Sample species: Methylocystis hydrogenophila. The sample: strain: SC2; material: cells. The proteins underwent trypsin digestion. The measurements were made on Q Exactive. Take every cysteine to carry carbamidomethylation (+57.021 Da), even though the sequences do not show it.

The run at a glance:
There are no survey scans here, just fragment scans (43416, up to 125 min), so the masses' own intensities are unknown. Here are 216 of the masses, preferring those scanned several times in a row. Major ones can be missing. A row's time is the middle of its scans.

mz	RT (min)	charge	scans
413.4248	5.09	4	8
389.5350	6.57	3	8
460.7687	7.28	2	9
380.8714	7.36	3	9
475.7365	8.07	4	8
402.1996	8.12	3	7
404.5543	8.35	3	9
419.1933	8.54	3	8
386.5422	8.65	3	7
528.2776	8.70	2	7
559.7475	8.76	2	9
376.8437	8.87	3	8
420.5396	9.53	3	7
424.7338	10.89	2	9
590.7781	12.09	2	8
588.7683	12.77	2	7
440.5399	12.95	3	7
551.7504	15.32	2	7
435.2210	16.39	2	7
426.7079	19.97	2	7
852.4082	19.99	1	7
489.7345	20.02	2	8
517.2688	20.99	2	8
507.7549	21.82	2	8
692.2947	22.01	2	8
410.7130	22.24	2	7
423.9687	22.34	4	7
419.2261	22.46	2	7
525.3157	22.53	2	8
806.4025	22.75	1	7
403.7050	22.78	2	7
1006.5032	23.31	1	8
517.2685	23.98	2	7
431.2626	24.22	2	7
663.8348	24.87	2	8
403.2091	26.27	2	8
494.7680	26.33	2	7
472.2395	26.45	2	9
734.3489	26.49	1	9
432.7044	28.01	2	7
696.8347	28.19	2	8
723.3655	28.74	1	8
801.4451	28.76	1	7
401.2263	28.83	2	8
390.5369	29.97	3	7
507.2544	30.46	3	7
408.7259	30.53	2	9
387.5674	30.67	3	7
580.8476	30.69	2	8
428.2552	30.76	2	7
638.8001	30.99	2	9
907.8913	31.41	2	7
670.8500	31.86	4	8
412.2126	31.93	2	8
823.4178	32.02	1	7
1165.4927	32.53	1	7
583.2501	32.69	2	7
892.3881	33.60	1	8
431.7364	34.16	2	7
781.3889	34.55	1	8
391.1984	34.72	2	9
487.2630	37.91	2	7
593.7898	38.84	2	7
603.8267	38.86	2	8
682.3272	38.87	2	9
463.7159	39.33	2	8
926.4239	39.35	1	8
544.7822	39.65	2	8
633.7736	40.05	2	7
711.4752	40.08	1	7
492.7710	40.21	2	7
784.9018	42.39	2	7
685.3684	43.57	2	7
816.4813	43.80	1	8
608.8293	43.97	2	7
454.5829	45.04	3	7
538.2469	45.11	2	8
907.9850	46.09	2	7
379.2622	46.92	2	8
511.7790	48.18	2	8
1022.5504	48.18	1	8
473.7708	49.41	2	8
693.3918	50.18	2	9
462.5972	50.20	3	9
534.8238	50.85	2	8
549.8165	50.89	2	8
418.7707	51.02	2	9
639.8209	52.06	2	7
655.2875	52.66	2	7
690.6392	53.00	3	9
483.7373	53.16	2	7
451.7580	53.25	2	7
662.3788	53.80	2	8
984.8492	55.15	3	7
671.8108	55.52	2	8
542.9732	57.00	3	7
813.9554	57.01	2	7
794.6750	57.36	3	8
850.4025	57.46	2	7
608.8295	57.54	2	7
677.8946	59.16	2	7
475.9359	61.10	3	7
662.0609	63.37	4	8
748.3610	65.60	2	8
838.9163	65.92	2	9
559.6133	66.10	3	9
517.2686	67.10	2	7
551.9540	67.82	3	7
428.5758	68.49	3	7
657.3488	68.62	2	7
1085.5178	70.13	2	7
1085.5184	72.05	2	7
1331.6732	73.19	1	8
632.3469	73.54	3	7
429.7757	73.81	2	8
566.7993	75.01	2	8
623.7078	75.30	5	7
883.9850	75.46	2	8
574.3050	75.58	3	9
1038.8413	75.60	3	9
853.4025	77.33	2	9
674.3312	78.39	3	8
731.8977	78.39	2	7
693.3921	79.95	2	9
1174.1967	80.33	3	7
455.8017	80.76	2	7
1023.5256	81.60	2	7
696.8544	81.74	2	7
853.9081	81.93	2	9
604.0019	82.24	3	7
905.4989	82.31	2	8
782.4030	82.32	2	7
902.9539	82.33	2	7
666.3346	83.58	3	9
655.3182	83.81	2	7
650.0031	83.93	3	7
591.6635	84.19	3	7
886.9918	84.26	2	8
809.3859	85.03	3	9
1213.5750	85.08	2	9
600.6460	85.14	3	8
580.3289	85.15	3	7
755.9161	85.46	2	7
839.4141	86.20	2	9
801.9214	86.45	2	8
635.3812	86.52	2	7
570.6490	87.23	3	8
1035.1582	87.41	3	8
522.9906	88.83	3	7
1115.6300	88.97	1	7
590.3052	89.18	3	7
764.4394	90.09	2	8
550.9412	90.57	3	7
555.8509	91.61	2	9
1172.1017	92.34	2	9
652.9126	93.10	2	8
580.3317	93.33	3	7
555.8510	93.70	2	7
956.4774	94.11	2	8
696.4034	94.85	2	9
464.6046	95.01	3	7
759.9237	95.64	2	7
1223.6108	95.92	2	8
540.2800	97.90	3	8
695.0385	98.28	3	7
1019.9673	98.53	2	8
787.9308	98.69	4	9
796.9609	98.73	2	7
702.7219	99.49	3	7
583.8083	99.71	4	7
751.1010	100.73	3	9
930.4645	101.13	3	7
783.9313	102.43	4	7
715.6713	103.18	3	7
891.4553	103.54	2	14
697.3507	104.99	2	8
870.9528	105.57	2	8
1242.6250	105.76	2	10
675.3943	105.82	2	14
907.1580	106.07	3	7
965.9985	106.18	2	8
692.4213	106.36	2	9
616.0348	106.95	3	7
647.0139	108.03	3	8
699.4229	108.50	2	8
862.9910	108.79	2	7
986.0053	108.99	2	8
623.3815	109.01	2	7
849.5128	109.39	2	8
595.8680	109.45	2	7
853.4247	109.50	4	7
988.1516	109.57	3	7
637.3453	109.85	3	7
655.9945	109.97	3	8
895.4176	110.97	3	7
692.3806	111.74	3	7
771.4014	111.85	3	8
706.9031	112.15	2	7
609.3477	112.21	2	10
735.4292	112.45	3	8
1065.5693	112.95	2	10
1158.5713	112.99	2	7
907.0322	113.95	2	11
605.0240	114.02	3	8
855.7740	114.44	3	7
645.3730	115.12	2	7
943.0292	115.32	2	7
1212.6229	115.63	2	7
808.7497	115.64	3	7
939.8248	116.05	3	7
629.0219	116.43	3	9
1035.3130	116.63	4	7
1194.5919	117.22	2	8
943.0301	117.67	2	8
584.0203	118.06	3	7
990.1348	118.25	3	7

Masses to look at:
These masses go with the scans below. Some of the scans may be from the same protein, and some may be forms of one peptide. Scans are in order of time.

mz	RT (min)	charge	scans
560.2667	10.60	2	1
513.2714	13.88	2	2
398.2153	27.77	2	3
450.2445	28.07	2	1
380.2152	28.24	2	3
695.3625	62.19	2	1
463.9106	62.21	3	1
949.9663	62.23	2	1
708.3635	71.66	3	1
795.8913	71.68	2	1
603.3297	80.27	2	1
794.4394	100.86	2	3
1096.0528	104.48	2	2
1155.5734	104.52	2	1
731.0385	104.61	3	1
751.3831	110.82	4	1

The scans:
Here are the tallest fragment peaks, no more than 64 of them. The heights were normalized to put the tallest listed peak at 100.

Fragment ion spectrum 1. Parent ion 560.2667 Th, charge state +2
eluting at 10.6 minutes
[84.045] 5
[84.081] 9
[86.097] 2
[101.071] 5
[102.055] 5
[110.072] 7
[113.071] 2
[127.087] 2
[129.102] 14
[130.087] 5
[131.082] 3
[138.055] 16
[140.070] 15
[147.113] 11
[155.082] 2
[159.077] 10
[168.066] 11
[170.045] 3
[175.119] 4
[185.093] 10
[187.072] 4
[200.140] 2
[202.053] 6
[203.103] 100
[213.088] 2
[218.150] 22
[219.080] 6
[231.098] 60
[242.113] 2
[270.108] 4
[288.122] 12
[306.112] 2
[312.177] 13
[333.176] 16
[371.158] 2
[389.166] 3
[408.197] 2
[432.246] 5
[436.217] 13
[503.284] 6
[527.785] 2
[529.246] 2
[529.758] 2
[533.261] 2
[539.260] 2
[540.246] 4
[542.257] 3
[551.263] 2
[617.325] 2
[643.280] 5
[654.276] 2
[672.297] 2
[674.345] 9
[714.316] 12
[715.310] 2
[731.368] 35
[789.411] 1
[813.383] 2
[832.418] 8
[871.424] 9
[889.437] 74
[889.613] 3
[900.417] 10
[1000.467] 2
Assigned peaks: a2 at 203.103, y10 at 889.437, b2 at 231.098, y8 at 731.368, y2 at 218.150, y3 at 333.176, y1-18 at 129.102, y10-18^2+ at 436.217, b3 at 288.122, y1 at 147.113, internal-GT at 159.077, y10-18 at 871.424, immonium K-17 at 84.081, y7 at 674.345, y9 at 832.418, y5 at 503.284, immonium E-18 at 84.045, immonium E at 102.055, y4 at 432.246, y1-17 at 130.087, internal-EG at 187.072, b3-18 at 270.108, b4 at 389.166, internal-GT-28 at 131.082, b2-18 at 213.088, b4-18 at 371.158, y2-18 at 200.140, p-18^2+ at 551.263, y11-18 at 1000.467, y6 at 617.325, y9-17^2+ at 408.197
Sequence: TEGTGGNAVDAK
P(correct): 99%
Probably co-isolated: AM(+15.99)SVASEDHR [z=2] - y1 at 175.119, b2 at 219.080, b3 at 306.112, y2 at 312.177, y5 at 643.280, y6 at 714.316, y7 at 813.383, y8 at 900.417

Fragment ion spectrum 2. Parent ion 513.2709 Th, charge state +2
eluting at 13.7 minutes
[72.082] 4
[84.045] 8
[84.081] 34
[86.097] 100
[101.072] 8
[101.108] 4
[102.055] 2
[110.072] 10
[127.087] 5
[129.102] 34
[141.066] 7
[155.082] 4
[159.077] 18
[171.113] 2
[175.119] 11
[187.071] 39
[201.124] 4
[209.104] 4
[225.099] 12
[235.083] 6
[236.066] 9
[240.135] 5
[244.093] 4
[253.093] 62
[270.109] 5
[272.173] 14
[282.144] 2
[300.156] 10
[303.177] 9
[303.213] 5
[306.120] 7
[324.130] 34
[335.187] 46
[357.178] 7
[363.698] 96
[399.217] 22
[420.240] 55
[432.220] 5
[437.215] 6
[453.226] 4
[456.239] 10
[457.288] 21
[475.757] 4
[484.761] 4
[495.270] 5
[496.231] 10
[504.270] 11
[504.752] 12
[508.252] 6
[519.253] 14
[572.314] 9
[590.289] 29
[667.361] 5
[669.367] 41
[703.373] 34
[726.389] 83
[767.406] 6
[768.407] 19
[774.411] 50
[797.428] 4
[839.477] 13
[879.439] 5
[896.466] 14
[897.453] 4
Assigned peaks: immonium L/I at 86.097, y7^2+ at 363.698, y7 at 726.389, y8^2+ at 420.240, y6^2+ at 335.187, y6 at 669.367, b2 at 187.071, immonium K-17 at 84.081, y4 at 457.288, a2 at 159.077, y2 at 272.173, y8 at 839.477, y1 at 175.119, p-18^2+ at 504.270, b3 at 300.156, y5 at 572.314, immonium E-18 at 84.045, b4 at 357.178, internal-GP-28 at 127.087, internal-GPD at 270.109, y9^2+ at 484.761, internal-GP at 155.082, y9-18^2+ at 475.757, immonium K at 101.108, immonium E at 102.055, internal-IG at 171.113, b3-18 at 282.144
Sequence: GEIGPDGKPR
P(correct): 99%
Probably co-isolated: DHALASEAGR [z=2] - b2 at 253.093, y3 at 303.177, b3 at 324.130, y4 at 432.220, b4 at 437.215, b5 at 508.252, y5 at 519.253, y6 at 590.289, y7 at 703.373, y8 at 774.411

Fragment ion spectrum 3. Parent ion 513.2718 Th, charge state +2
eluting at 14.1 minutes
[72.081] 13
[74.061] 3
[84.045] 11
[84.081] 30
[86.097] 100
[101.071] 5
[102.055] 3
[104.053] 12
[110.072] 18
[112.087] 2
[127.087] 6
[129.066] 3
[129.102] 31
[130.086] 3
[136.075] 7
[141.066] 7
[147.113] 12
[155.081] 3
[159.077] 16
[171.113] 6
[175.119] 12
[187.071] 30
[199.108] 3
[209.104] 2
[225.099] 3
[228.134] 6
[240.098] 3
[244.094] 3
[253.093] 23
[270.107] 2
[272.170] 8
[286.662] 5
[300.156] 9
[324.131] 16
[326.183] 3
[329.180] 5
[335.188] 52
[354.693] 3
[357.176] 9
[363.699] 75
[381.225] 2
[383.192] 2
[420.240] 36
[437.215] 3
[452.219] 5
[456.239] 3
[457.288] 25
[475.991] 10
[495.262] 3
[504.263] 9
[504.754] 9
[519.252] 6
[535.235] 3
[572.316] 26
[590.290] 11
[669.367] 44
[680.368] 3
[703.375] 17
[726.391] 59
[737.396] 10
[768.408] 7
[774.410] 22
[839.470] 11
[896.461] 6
The same precursor as scan 2 and at about the same time. Shared peaks include scan 2's y4, y5, y6, y6^2+, y7, y7^2+, y8 and y8^2+.
Assigned peaks: immonium L/I at 86.097, y7^2+ at 363.699, y7 at 726.391, y6^2+ at 335.188, y6 at 669.367, y8^2+ at 420.240, immonium K-17 at 84.081, b2 at 187.071, y5 at 572.316, y4 at 457.288, a2 at 159.077, y1 at 175.119, y8 at 839.470, immonium E-18 at 84.045, p-17^2+ at 504.754, b4 at 357.176, p-18^2+ at 504.263, b3 at 300.156, y2 at 272.170, internal-GP-28 at 127.087, internal-IG at 171.113, y5^2+ at 286.662, a4 at 329.180, y7-18^2+ at 354.693, internal-GP at 155.081, immonium E at 102.055, y6-18^2+ at 326.183, immonium R-17 at 112.087, internal-IGPD at 383.192, internal-GPD at 270.107
Sequence: GEIGPDGKPR
P(correct): 99%
Probably co-isolated: DHALASEAGR [z=2] - b2 at 253.093, b3 at 324.131, b4 at 437.215, y5 at 519.252, y6 at 590.290, y7 at 703.375, y8 at 774.410

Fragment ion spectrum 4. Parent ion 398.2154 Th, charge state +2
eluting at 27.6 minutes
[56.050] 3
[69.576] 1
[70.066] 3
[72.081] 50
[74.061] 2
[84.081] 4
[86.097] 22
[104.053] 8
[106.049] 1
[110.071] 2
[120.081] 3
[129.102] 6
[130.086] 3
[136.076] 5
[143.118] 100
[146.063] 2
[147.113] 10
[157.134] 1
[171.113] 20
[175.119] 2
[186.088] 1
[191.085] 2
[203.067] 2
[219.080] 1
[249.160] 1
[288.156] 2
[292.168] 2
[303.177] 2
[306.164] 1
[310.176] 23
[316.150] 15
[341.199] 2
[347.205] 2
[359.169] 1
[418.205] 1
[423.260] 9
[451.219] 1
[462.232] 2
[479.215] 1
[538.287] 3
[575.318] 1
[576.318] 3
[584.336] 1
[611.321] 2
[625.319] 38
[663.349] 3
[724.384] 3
Assigned peaks: a2 at 143.118, immonium V at 72.081, y5 at 625.319, y2 at 310.176, immonium L/I at 86.097, b2 at 171.113, internal-SDI at 316.150, y1 at 147.113, y3 at 423.260, y1-18 at 129.102, immonium Y at 136.076, immonium K-17 at 84.081, y4 at 538.287, y6 at 724.384, y1-17 at 130.086, y2-18 at 292.168, internal-SD at 203.067, internal-SDIY at 479.215
Sequence: AVSDIYK
P(correct): 99%

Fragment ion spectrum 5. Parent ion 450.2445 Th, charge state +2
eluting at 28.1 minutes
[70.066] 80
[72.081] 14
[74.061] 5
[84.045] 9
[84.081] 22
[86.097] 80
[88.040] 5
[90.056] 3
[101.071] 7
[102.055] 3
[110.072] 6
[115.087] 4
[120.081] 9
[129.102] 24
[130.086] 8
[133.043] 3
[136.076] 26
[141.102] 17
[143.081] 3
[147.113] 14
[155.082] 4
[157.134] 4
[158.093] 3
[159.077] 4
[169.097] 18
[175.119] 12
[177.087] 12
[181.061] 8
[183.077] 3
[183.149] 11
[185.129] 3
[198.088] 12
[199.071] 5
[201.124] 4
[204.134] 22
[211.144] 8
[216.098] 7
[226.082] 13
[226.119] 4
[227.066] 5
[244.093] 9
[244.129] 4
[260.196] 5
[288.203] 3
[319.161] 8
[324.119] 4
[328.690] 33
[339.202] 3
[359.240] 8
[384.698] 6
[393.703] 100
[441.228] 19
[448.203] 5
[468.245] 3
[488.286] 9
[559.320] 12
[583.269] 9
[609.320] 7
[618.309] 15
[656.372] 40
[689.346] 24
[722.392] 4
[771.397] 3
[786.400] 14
Assigned peaks: y8^2+ at 393.703, immonium P at 70.066, immonium L/I at 86.097, y7 at 689.346, y1-18 at 129.102, immonium K-17 at 84.081, y2 at 204.134, internal-PA at 169.097, internal-PA-28 at 141.102, y6 at 618.309, y8 at 786.400, y1 at 147.113, a2 at 183.149, internal-PAGIED at 583.269, immonium E-18 at 84.045, b2 at 211.144, y3 at 319.161, y1-17 at 130.086, y8-18^2+ at 384.698, y4 at 448.203, immonium D at 88.040, internal-PAG at 226.119, b4 at 339.202, immonium E at 102.055, internal-PAGIE at 468.245
Sequence: IPAGIEDGK
P(correct): 99%

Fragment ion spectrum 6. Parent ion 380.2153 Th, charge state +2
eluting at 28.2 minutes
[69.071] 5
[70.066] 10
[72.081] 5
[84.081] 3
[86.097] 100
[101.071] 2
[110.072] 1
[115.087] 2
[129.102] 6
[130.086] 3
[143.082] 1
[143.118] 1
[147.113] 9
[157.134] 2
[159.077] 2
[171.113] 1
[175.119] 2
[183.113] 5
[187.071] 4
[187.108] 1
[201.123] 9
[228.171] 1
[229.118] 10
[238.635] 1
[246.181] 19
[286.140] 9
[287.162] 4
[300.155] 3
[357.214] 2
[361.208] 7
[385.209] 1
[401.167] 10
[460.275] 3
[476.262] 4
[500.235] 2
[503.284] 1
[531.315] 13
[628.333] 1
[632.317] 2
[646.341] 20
Assigned peaks: immonium L/I at 86.097, y6 at 646.341, y2 at 246.181, y5 at 531.315, b2 at 229.118, internal-DAVD at 401.167, a2 at 201.123, y1 at 147.113, internal-DAV at 286.140, y3 at 361.208, y1-18 at 129.102, immonium V at 72.081, internal-DA at 187.071, immonium K-17 at 84.081, y4 at 460.275, b3 at 300.155, y1-17 at 130.086, internal-DA-28 at 159.077, internal-AV at 171.113, y2-18 at 228.171, y6-18 at 628.333, internal-AV-28 at 143.118, internal-AVDV at 385.209
Sequence: IDAVDVK
P(correct): 99%

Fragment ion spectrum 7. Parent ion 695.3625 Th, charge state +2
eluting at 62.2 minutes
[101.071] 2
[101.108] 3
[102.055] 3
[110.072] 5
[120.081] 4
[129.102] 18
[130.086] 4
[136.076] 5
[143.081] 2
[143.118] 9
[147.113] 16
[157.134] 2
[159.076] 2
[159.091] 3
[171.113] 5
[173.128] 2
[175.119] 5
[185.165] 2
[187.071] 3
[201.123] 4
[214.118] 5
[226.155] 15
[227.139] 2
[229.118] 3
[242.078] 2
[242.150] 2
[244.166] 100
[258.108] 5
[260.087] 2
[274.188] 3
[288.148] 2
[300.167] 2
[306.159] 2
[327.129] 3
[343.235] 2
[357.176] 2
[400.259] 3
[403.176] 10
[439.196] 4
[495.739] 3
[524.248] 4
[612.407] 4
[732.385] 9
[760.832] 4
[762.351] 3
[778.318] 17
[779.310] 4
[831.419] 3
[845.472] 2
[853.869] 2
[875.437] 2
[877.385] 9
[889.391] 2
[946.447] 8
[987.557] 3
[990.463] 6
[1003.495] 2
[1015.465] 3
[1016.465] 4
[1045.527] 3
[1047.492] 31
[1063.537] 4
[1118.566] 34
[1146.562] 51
Assigned peaks: y2 at 244.166, b10 at 1146.562, a10 at 1118.566, b9 at 1047.492, y1-18 at 129.102, b6 at 778.318, y1 at 147.113, y2-18 at 226.155, b3 at 403.176, b7 at 877.385, internal-LG-28 at 143.118, b8 at 990.463, internal-LG at 171.113, immonium Y at 136.076, y6 at 612.407, y1-17 at 130.086, b9^2+ at 524.248, b7^2+ at 439.196, y4 at 400.259, y9 at 987.557, immonium K at 101.108, b8^2+ at 495.739, b2 at 288.148, y3 at 343.235, y2-17 at 227.139
Sequence: MRDPYDVLGVPK
P(correct): 99%

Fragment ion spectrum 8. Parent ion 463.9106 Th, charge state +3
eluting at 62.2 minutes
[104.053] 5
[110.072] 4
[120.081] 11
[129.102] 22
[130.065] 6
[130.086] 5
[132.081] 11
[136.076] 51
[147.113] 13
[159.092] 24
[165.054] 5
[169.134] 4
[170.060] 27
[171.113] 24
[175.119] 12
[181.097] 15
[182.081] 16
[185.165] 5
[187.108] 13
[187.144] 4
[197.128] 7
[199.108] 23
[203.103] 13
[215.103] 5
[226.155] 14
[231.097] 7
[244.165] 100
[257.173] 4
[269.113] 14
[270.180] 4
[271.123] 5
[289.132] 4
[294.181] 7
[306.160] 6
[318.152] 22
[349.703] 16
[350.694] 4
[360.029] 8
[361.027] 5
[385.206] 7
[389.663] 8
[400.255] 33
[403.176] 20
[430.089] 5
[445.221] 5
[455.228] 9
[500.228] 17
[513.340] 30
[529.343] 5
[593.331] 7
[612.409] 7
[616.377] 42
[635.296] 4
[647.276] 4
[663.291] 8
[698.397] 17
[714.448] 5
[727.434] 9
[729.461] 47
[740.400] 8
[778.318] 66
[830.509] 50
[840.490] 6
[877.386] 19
Same neutral mass as scan 7, at another charge and at about the same time. Shared peaks include that scan's b3, b6, b7, y1, y2, y4 and y6.
Assigned peaks: y2 at 244.165, b6 at 778.318, immonium Y at 136.076, y4 at 400.255, y5 at 513.340, internal-LG at 171.113, y1-18 at 129.102, b3 at 403.176, b7 at 877.386, b4 at 500.228, y2-18 at 226.155, y1 at 147.113, internal-DV-28 at 187.108, y7 at 727.434, b5 at 663.291, b6^2+ at 389.663, internal-DVLG at 385.206, y6 at 612.409, internal-VP at 197.128, y1-17 at 130.086, internal-DV at 215.103, immonium M at 104.053, b2-17 at 271.123, a5 at 635.296, internal-VP-28 at 169.134, internal-VLG at 270.180, y5^2+ at 257.173
Sequence: MRDPYDVLGVPK
P(correct): 99%
Probably co-isolated: PTISQLIR [z=2] - y1 at 175.119, b2 at 199.108, y4 at 529.343, y5 at 616.377, y6 at 729.461, y7 at 830.509

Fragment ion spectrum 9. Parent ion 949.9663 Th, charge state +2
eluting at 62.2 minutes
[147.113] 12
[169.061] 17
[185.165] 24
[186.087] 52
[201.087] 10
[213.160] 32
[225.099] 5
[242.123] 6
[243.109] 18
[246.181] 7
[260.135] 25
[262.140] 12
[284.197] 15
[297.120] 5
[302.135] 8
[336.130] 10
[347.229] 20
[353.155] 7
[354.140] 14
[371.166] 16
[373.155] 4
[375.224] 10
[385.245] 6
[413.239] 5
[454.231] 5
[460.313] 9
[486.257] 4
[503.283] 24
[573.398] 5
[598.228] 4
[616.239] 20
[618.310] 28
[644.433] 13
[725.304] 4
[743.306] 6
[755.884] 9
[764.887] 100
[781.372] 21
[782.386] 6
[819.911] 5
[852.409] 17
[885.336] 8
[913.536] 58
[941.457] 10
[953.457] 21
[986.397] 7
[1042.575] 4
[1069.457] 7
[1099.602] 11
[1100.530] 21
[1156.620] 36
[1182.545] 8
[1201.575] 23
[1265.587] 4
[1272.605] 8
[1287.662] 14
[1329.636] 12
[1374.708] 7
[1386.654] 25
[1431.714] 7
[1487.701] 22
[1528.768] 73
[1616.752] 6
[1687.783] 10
Assigned peaks: y16^2+ at 764.887, y16 at 1528.768, y9 at 913.536, b2 at 186.087, y12 at 1156.620, y3 at 347.229, b3 at 243.109, b2-17 at 169.061, b4 at 371.166, b4-17 at 354.140, y13 at 1287.662, y6 at 644.433, y1 at 147.113, y11 at 1099.602, p-17^2+ at 941.457, y4 at 460.313, y16-18^2+ at 755.884, y15 at 1431.714, b4-18 at 353.155, b11 at 986.397, y2 at 246.181, y17-18^2+ at 819.911, y5 at 573.398, b3-18 at 225.099, internal-PGDAL at 454.231, internal-PGSM at 373.155, b8-18 at 725.304, y10 at 1042.575
Sequence: GQGQPGSMGGEPGDALITVK
P(correct): 99%
Probably co-isolated: VLAETGGATFTAYDQIDK [z=2] - b2 at 213.160, y2 at 262.140, b3 at 284.197, y3 at 375.224, b4 at 413.239, y4 at 503.283, y5 at 618.310, y6 at 781.372, y7 at 852.409, y8 at 953.457, y9 at 1100.530, y10 at 1201.575, y11 at 1272.605, y12 at 1329.636, y13 at 1386.654, y14 at 1487.701, y15 at 1616.752, y16 at 1687.783

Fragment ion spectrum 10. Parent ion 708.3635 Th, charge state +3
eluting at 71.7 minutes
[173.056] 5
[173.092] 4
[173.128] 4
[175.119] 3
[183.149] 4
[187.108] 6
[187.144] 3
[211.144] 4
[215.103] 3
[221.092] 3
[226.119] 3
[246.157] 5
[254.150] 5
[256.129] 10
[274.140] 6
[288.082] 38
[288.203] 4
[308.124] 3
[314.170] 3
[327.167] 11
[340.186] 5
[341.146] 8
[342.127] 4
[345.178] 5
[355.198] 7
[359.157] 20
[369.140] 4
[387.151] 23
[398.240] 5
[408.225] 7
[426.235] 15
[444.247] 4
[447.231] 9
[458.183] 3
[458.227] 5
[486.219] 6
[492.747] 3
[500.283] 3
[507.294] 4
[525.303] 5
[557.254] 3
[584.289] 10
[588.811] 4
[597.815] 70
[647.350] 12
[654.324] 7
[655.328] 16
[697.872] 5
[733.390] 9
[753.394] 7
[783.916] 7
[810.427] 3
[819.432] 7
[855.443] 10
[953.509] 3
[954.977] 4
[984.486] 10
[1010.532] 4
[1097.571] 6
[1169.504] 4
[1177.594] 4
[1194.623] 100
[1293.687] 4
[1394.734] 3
Assigned peaks: y12 at 1194.623, y12^2+ at 597.815, b3 at 288.082, b4 at 387.151, a4 at 359.157, y7 at 655.328, y13^2+ at 647.350, y10 at 984.486, y6 at 584.289, y9 at 855.443, internal-TAT-18 at 256.129, y15^2+ at 733.390, y5 at 447.231, y17^2+ at 819.432, y16^2+ at 783.916, internal-DV-28 at 187.108, y11 at 1097.571, b5 at 486.219, internal-TAT at 274.140, y14^2+ at 697.872, internal-ATAT at 345.178, b2 at 173.056, a5 at 458.227, y2 at 246.157, internal-PLE at 340.186, y12-18^2+ at 588.811, internal-AT at 173.092, y13 at 1293.687, internal-PL-28 at 183.149, internal-PL at 211.144, b4-18 at 369.140, y12-17 at 1177.594, y1 at 175.119, internal-DV at 215.103, y14 at 1394.734, y17-18^2+ at 810.427, b6 at 557.254, y10^2+ at 492.747, internal-DVV at 314.170
Sequence: GDDVVATATVPLETVAHGGSAR
P(correct): 99%

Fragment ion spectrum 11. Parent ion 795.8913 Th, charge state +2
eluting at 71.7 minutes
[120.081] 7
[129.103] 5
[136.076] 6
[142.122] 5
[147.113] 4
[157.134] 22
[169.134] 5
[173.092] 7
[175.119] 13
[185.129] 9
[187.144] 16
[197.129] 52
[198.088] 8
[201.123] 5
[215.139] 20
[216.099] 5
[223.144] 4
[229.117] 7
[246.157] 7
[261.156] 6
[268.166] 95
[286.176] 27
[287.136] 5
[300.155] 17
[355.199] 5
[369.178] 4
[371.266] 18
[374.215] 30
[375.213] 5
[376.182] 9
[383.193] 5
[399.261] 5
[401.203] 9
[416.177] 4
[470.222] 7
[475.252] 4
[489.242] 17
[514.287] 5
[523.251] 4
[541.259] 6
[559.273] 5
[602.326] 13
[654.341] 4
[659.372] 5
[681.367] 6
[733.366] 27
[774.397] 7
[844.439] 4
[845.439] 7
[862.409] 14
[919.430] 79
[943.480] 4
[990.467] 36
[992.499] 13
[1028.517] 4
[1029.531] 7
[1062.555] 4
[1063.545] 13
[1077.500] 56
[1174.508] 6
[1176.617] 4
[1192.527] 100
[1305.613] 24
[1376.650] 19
Assigned peaks: y11 at 1192.527, b3-18 at 268.166, y8 at 919.430, y10 at 1077.500, b2-18 at 197.129, y9 at 990.467, y3 at 374.215, b3 at 286.176, y6 at 733.366, y12 at 1305.613, internal-AI-28 at 157.134, b2 at 215.139, y13 at 1376.650, a4 at 371.266, y4 at 489.242, internal-AID at 300.155, a2 at 187.144, y7 at 862.409, y1 at 175.119, y5 at 602.326, internal-AI at 185.129, internal-TAID at 401.203, internal-SAG-18 at 198.088, internal-TA at 173.092, y2 at 246.157, internal-ID at 229.117, y11-18 at 1174.508, internal-ID-28 at 201.123, b5 at 514.287, b4 at 399.261, internal-SAG at 216.099, b7-18 at 654.341
Sequence: LTAIDSAGEMLDQAR
P(correct): 99%

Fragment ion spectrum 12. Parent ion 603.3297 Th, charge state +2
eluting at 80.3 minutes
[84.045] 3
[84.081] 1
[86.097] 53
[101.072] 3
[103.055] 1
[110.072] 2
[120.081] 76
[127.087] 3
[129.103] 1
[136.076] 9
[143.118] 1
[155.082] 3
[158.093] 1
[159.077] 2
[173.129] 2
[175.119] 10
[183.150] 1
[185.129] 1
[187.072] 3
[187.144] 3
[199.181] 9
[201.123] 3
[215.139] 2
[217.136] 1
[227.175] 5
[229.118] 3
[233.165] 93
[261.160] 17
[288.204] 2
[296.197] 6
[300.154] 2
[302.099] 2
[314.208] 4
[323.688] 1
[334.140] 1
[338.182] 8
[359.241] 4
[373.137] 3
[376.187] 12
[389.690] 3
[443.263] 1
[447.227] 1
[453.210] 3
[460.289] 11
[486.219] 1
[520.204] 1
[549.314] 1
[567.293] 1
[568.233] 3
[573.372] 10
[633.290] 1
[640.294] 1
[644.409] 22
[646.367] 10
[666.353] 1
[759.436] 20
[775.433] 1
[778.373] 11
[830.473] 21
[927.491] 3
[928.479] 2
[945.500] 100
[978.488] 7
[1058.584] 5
Assigned peaks: immonium F at 120.081, immonium L/I at 86.097, y6 at 644.409, y8 at 830.473, y7 at 759.436, b3 at 376.187, y4 at 460.289, y5 at 573.372, y1 at 175.119, y10 at 1058.584, y3 at 359.241, immonium E-18 at 84.045, internal-LT-28 at 187.144, internal-AD at 187.072, internal-VE at 229.118, internal-VE-28 at 201.123, y2 at 288.204, internal-VEA at 300.154, internal-AD-28 at 159.077, internal-LT at 215.139, b6 at 633.290, y4-17 at 443.263, b4 at 447.227, internal-AL at 185.129, y1-17 at 158.093
Sequence: FVEADALTALR
P(correct): 99%

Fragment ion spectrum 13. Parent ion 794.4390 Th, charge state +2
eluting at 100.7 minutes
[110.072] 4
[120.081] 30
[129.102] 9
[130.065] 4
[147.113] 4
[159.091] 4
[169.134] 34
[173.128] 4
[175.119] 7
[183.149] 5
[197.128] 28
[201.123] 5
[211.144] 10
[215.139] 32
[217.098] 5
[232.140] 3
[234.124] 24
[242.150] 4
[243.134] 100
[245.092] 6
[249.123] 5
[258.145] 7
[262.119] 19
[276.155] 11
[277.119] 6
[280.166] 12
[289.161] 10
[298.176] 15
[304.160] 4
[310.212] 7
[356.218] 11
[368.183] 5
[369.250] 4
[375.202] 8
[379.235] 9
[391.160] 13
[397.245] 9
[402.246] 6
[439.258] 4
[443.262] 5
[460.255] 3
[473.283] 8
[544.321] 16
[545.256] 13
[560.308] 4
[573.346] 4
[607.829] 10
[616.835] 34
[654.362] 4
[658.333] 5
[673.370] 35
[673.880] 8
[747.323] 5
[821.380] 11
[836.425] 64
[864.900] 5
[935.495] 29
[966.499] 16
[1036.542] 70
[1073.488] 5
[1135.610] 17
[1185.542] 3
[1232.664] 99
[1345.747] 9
Assigned peaks: b2 at 243.134, y12 at 1232.664, y10 at 1036.542, y8 at 836.425, internal-PV-28 at 169.134, y12^2+ at 616.835, a2 at 215.139, y9 at 935.495, internal-PV at 197.128, y11 at 1135.610, y6 at 544.321, internal-PVT at 298.176, internal-PVT-18 at 280.166, b3 at 356.218, y3 at 289.161, y12-18^2+ at 607.829, internal-LP at 211.144, y13 at 1345.747, internal-PVTV at 397.245, y5 at 473.283, internal-LPV at 310.212, y1 at 175.119, y4 at 402.246, internal-LP-28 at 183.149, internal-VT at 201.123, internal-ALG at 242.150, internal-ELPV at 439.258, internal-VT-28 at 173.128, internal-PVTVY at 560.308, y2 at 232.140
Sequence: LELPVTVYEAALGGR
P(correct): 99%

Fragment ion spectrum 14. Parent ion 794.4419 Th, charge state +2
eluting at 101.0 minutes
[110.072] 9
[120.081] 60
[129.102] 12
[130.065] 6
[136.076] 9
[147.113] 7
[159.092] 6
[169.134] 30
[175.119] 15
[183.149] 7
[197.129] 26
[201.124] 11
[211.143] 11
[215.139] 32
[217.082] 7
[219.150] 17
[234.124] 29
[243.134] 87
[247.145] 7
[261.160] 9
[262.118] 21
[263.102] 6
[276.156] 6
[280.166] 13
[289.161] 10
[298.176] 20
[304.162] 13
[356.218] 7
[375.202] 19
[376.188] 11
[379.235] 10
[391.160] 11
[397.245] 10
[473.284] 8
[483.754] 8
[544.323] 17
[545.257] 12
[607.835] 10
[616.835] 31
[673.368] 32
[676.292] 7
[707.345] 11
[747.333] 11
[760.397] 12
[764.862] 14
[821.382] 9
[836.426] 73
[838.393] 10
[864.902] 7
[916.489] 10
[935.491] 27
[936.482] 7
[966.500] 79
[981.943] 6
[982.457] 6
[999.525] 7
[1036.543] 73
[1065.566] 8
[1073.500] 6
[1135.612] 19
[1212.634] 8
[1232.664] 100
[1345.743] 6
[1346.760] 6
The same precursor as scan 13 and at about the same time. The peaks in common include scan 13's y6, y8, y9, y10, y11, y12, y12^2+ and y13.
Assigned peaks: y12 at 1232.664, b2 at 243.134, y10 at 1036.543, y8 at 836.426, a2 at 215.139, y7 at 673.368, y12^2+ at 616.835, internal-PV-28 at 169.134, y9 at 935.491, internal-PV at 197.129, internal-PVT at 298.176, y11 at 1135.612, y6 at 544.323, y1 at 175.119, internal-PVT-18 at 280.166, internal-VT at 201.124, internal-LP at 211.143, internal-PVTV at 397.245, y3 at 289.161, y12-18^2+ at 607.835, immonium Y at 136.076, y5 at 473.284, internal-LP-28 at 183.149, b3 at 356.218, y13 at 1345.743
Sequence: LELPVTVYEAALGGR
P(correct): 99%

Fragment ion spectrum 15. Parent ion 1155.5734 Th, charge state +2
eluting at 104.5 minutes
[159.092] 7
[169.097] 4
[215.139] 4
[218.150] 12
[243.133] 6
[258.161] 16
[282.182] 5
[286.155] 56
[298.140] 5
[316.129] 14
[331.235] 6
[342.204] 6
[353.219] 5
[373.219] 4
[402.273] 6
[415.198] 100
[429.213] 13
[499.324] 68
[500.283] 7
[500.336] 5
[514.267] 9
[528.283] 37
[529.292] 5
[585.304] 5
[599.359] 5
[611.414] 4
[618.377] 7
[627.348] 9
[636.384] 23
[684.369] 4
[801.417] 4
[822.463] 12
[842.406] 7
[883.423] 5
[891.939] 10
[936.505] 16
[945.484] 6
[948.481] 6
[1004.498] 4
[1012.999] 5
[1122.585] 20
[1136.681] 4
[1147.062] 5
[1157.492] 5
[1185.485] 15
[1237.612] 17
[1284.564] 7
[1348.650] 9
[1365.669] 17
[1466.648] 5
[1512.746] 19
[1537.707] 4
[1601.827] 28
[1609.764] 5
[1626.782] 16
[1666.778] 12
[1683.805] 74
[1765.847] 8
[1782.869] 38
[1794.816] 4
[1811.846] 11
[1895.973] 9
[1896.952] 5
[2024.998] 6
Assigned peaks: b3 at 415.198, y14 at 1683.805, y5 at 499.324, b2 at 286.155, y15 at 1782.869, b4 at 528.283, y6 at 636.384, y9 at 1122.585, y12 at 1512.746, y11 at 1365.669, y10 at 1237.612, y8 at 936.505, y13 at 1626.782, a2 at 258.161, internal-WE at 316.129, internal-WEI at 429.213, y14-17 at 1666.778, y2 at 218.150, y7 at 822.463, b14 at 1811.846, y15^2+ at 891.939, b5 at 627.348, y11-17 at 1348.650, y15-17 at 1765.847, a4 at 500.283, y14^2+ at 842.406, immonium W at 159.092, y4 at 402.273, y17 at 2024.998, internal-EIV at 342.204, internal-EI at 243.133, b8 at 945.484, y3 at 331.235, y16^2+ at 948.481, internal-PAI at 282.182, internal-PAIA at 353.219, y17^2+ at 1012.999, y15-17^2+ at 883.423, a5 at 599.359, p-17^2+ at 1147.062, y13-17 at 1609.764, b14-17 at 1794.816, internal-EI-28 at 215.139, b6 at 684.369, internal-PA at 169.097, y17-17^2+ at 1004.498
Sequence: VWEIVGNFQDWNWHPAIAK
P(correct): 99%

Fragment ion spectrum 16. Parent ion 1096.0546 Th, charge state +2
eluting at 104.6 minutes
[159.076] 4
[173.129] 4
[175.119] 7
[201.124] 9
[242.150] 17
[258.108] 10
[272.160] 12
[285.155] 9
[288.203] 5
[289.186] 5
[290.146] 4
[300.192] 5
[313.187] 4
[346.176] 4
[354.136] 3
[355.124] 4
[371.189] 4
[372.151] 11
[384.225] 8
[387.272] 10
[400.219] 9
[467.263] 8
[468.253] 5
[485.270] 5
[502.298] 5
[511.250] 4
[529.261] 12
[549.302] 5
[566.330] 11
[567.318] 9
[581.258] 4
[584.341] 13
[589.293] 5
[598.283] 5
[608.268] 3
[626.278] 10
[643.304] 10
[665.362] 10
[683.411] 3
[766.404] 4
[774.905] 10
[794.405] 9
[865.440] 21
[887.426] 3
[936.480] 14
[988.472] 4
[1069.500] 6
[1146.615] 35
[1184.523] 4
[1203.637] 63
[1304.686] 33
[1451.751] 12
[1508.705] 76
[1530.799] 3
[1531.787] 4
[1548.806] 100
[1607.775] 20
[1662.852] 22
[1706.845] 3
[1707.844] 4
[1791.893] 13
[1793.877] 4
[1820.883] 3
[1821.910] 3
Assigned peaks: y14 at 1548.806, y11 at 1203.637, y10 at 1146.615, y12 at 1304.686, y15 at 1662.852, y7 at 865.440, internal-LQ at 242.150, y8 at 936.480, y16 at 1791.893, y13 at 1451.751, b3 at 272.160, b5 at 529.261, internal-QEN at 372.151, internal-QE at 258.108, y14^2+ at 774.905, y3 at 387.272, b6 at 643.304, y5 at 665.362, b6-17 at 626.278, b4 at 400.219, y6 at 794.405, y1 at 175.119, y4-17 at 485.270, y2 at 288.203, y4 at 502.298, internal-PFT at 346.176, b5-18 at 511.250, y14-17 at 1531.787, b9 at 988.472, internal-ALQ at 313.187, b2 at 159.076, y14-18 at 1530.799, b8 at 887.426
Sequence: SALQENPFTGPLAAEYDVLR
P(correct): 50%
Next best: SALQENPFTGPIAAEYDVLR (confidence 50%)
The sequence fits with Ile and with Leu.

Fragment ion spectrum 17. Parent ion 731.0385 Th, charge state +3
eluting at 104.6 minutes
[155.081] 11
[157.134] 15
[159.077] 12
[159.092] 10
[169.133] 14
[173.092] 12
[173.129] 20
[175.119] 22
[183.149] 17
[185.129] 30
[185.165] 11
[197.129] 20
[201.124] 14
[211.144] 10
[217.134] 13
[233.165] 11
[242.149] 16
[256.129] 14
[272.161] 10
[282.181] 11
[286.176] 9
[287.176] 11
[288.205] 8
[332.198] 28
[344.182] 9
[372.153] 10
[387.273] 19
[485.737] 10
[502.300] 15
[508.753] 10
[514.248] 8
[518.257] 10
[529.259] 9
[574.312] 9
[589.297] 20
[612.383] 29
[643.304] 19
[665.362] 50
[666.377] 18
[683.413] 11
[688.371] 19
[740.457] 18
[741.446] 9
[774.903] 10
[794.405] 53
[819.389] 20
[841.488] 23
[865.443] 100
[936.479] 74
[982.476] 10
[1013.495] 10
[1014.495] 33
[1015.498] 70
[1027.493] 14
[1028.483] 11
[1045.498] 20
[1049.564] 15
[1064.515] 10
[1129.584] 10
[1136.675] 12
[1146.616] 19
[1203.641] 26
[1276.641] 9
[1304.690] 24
Assigned peaks: y7 at 865.443, y8 at 936.479, y6 at 794.405, y5 at 665.362, internal-AL at 185.129, y11 at 1203.641, y12 at 1304.690, y1 at 175.119, b10 at 1045.498, y3 at 387.273, y10 at 1146.616, b6 at 643.304, internal-PL-28 at 183.149, internal-LQ at 242.149, y9 at 1049.564, internal-AL-28 at 157.134, y4 at 502.300, b10-18 at 1027.493, internal-TGP at 256.129, b2 at 159.077, internal-PLA at 282.181, internal-GP at 155.081, y10-17 at 1129.584, internal-QEN at 372.153, internal-PL at 211.144, b3 at 272.161, y14^2+ at 774.903, b5 at 529.259, y2 at 288.205
Sequence: SALQENPFTGPLAAEYDVLR
P(correct): 50%
Next best: SALQENPFTGPIAAEYDVLR (confidence 50%)
The sequence fits with Ile and with Leu.

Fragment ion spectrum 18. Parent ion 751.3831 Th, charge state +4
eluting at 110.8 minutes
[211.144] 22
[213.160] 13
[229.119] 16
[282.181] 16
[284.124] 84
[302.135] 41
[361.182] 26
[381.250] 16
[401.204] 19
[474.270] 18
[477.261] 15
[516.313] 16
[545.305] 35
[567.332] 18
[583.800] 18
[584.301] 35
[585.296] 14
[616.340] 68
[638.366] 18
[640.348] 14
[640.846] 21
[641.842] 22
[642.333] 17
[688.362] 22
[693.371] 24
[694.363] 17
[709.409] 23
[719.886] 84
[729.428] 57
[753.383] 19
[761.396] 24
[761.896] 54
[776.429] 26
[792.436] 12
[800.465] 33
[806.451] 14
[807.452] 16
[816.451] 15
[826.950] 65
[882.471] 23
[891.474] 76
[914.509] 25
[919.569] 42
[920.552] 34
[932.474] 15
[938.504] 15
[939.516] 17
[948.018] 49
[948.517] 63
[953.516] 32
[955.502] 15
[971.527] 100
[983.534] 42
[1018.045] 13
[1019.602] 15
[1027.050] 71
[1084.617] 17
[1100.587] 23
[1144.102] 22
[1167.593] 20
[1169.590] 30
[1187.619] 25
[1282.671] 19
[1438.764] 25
Assigned peaks: -
Sequence: none found

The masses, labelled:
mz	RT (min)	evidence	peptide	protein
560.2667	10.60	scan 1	TEGTGGNAVDAK	SRPBCC family protein (A0A3G8M9A3)
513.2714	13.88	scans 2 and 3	GEIGPDGKPR	J domain-containing protein (A0ABX6EKF7)
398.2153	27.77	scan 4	AVSDIYK	SRPBCC family protein (A0A3G8M9A3)
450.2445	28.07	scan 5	IPAGIEDGK	J domain-containing protein (A0ABX6EKF7)
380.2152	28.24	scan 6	IDAVDVK	SRPBCC family protein (A0A3G8M9A3)
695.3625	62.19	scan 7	MRDPYDVLGVPK	J domain-containing protein (A0ABX6EKF7)
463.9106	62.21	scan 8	MRDPYDVLGVPK	J domain-containing protein (A0ABX6EKF7)
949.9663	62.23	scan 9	GQGQPGSMGGEPGDALITVK	J domain-containing protein (A0ABX6EKF7)
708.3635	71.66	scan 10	GDDVVATATVPLETVAHGGSAR	J domain-containing protein (A0ABX6EKF7)
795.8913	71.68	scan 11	LTAIDSAGEMLDQAR	Class I SAM-dependent methyltransferase (A0ABX6ENG0)
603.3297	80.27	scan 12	FVEADALTALR	a variant or close relative of Class I SAM-dependent methyltransferase (A0ABX6ENG0)
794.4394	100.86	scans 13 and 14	LELPVTVYEAALGGR	J domain-containing protein (A0ABX6EKF7)
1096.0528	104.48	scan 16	SALQENPFTGPLAAEYDVLR (I or L uncertain)	Class I SAM-dependent methyltransferase (A0ABX6ENG0)
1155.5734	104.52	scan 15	VWEIVGNFQDWNWHPAIAK	SRPBCC family protein (A0A3G8M9A3)
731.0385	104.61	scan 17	SALQENPFTGPLAAEYDVLR (I or L uncertain)	Class I SAM-dependent methyltransferase (A0ABX6ENG0)
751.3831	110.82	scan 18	unknown	-

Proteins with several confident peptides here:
- Scans 1, 4, 6 and 15: 4 peptides of SRPBCC family protein (EHO51_04230, A0A3G8M9A3, Methylocystis rosea). These scans cover residues 36-66, 95-101 and 150-156 of its 169 residues.
- Scans 2, 3, 5, 7, 8, 9, 10, 13 and 14: 6 peptides of J domain-containing protein (F7D13_11130, A0ABX6EKF7, Methylocystis rosea). These scans cover residues 1-12, 67-76, 157-178, 191-199, 205-224 and 240-254 of its 332 residues.
- Scans 11, 12, 16 and 17: 3 peptides of Class I SAM-dependent methyltransferase (F7D13_13460, A0ABX6ENG0, Methylocystis rosea) or of its close relatives.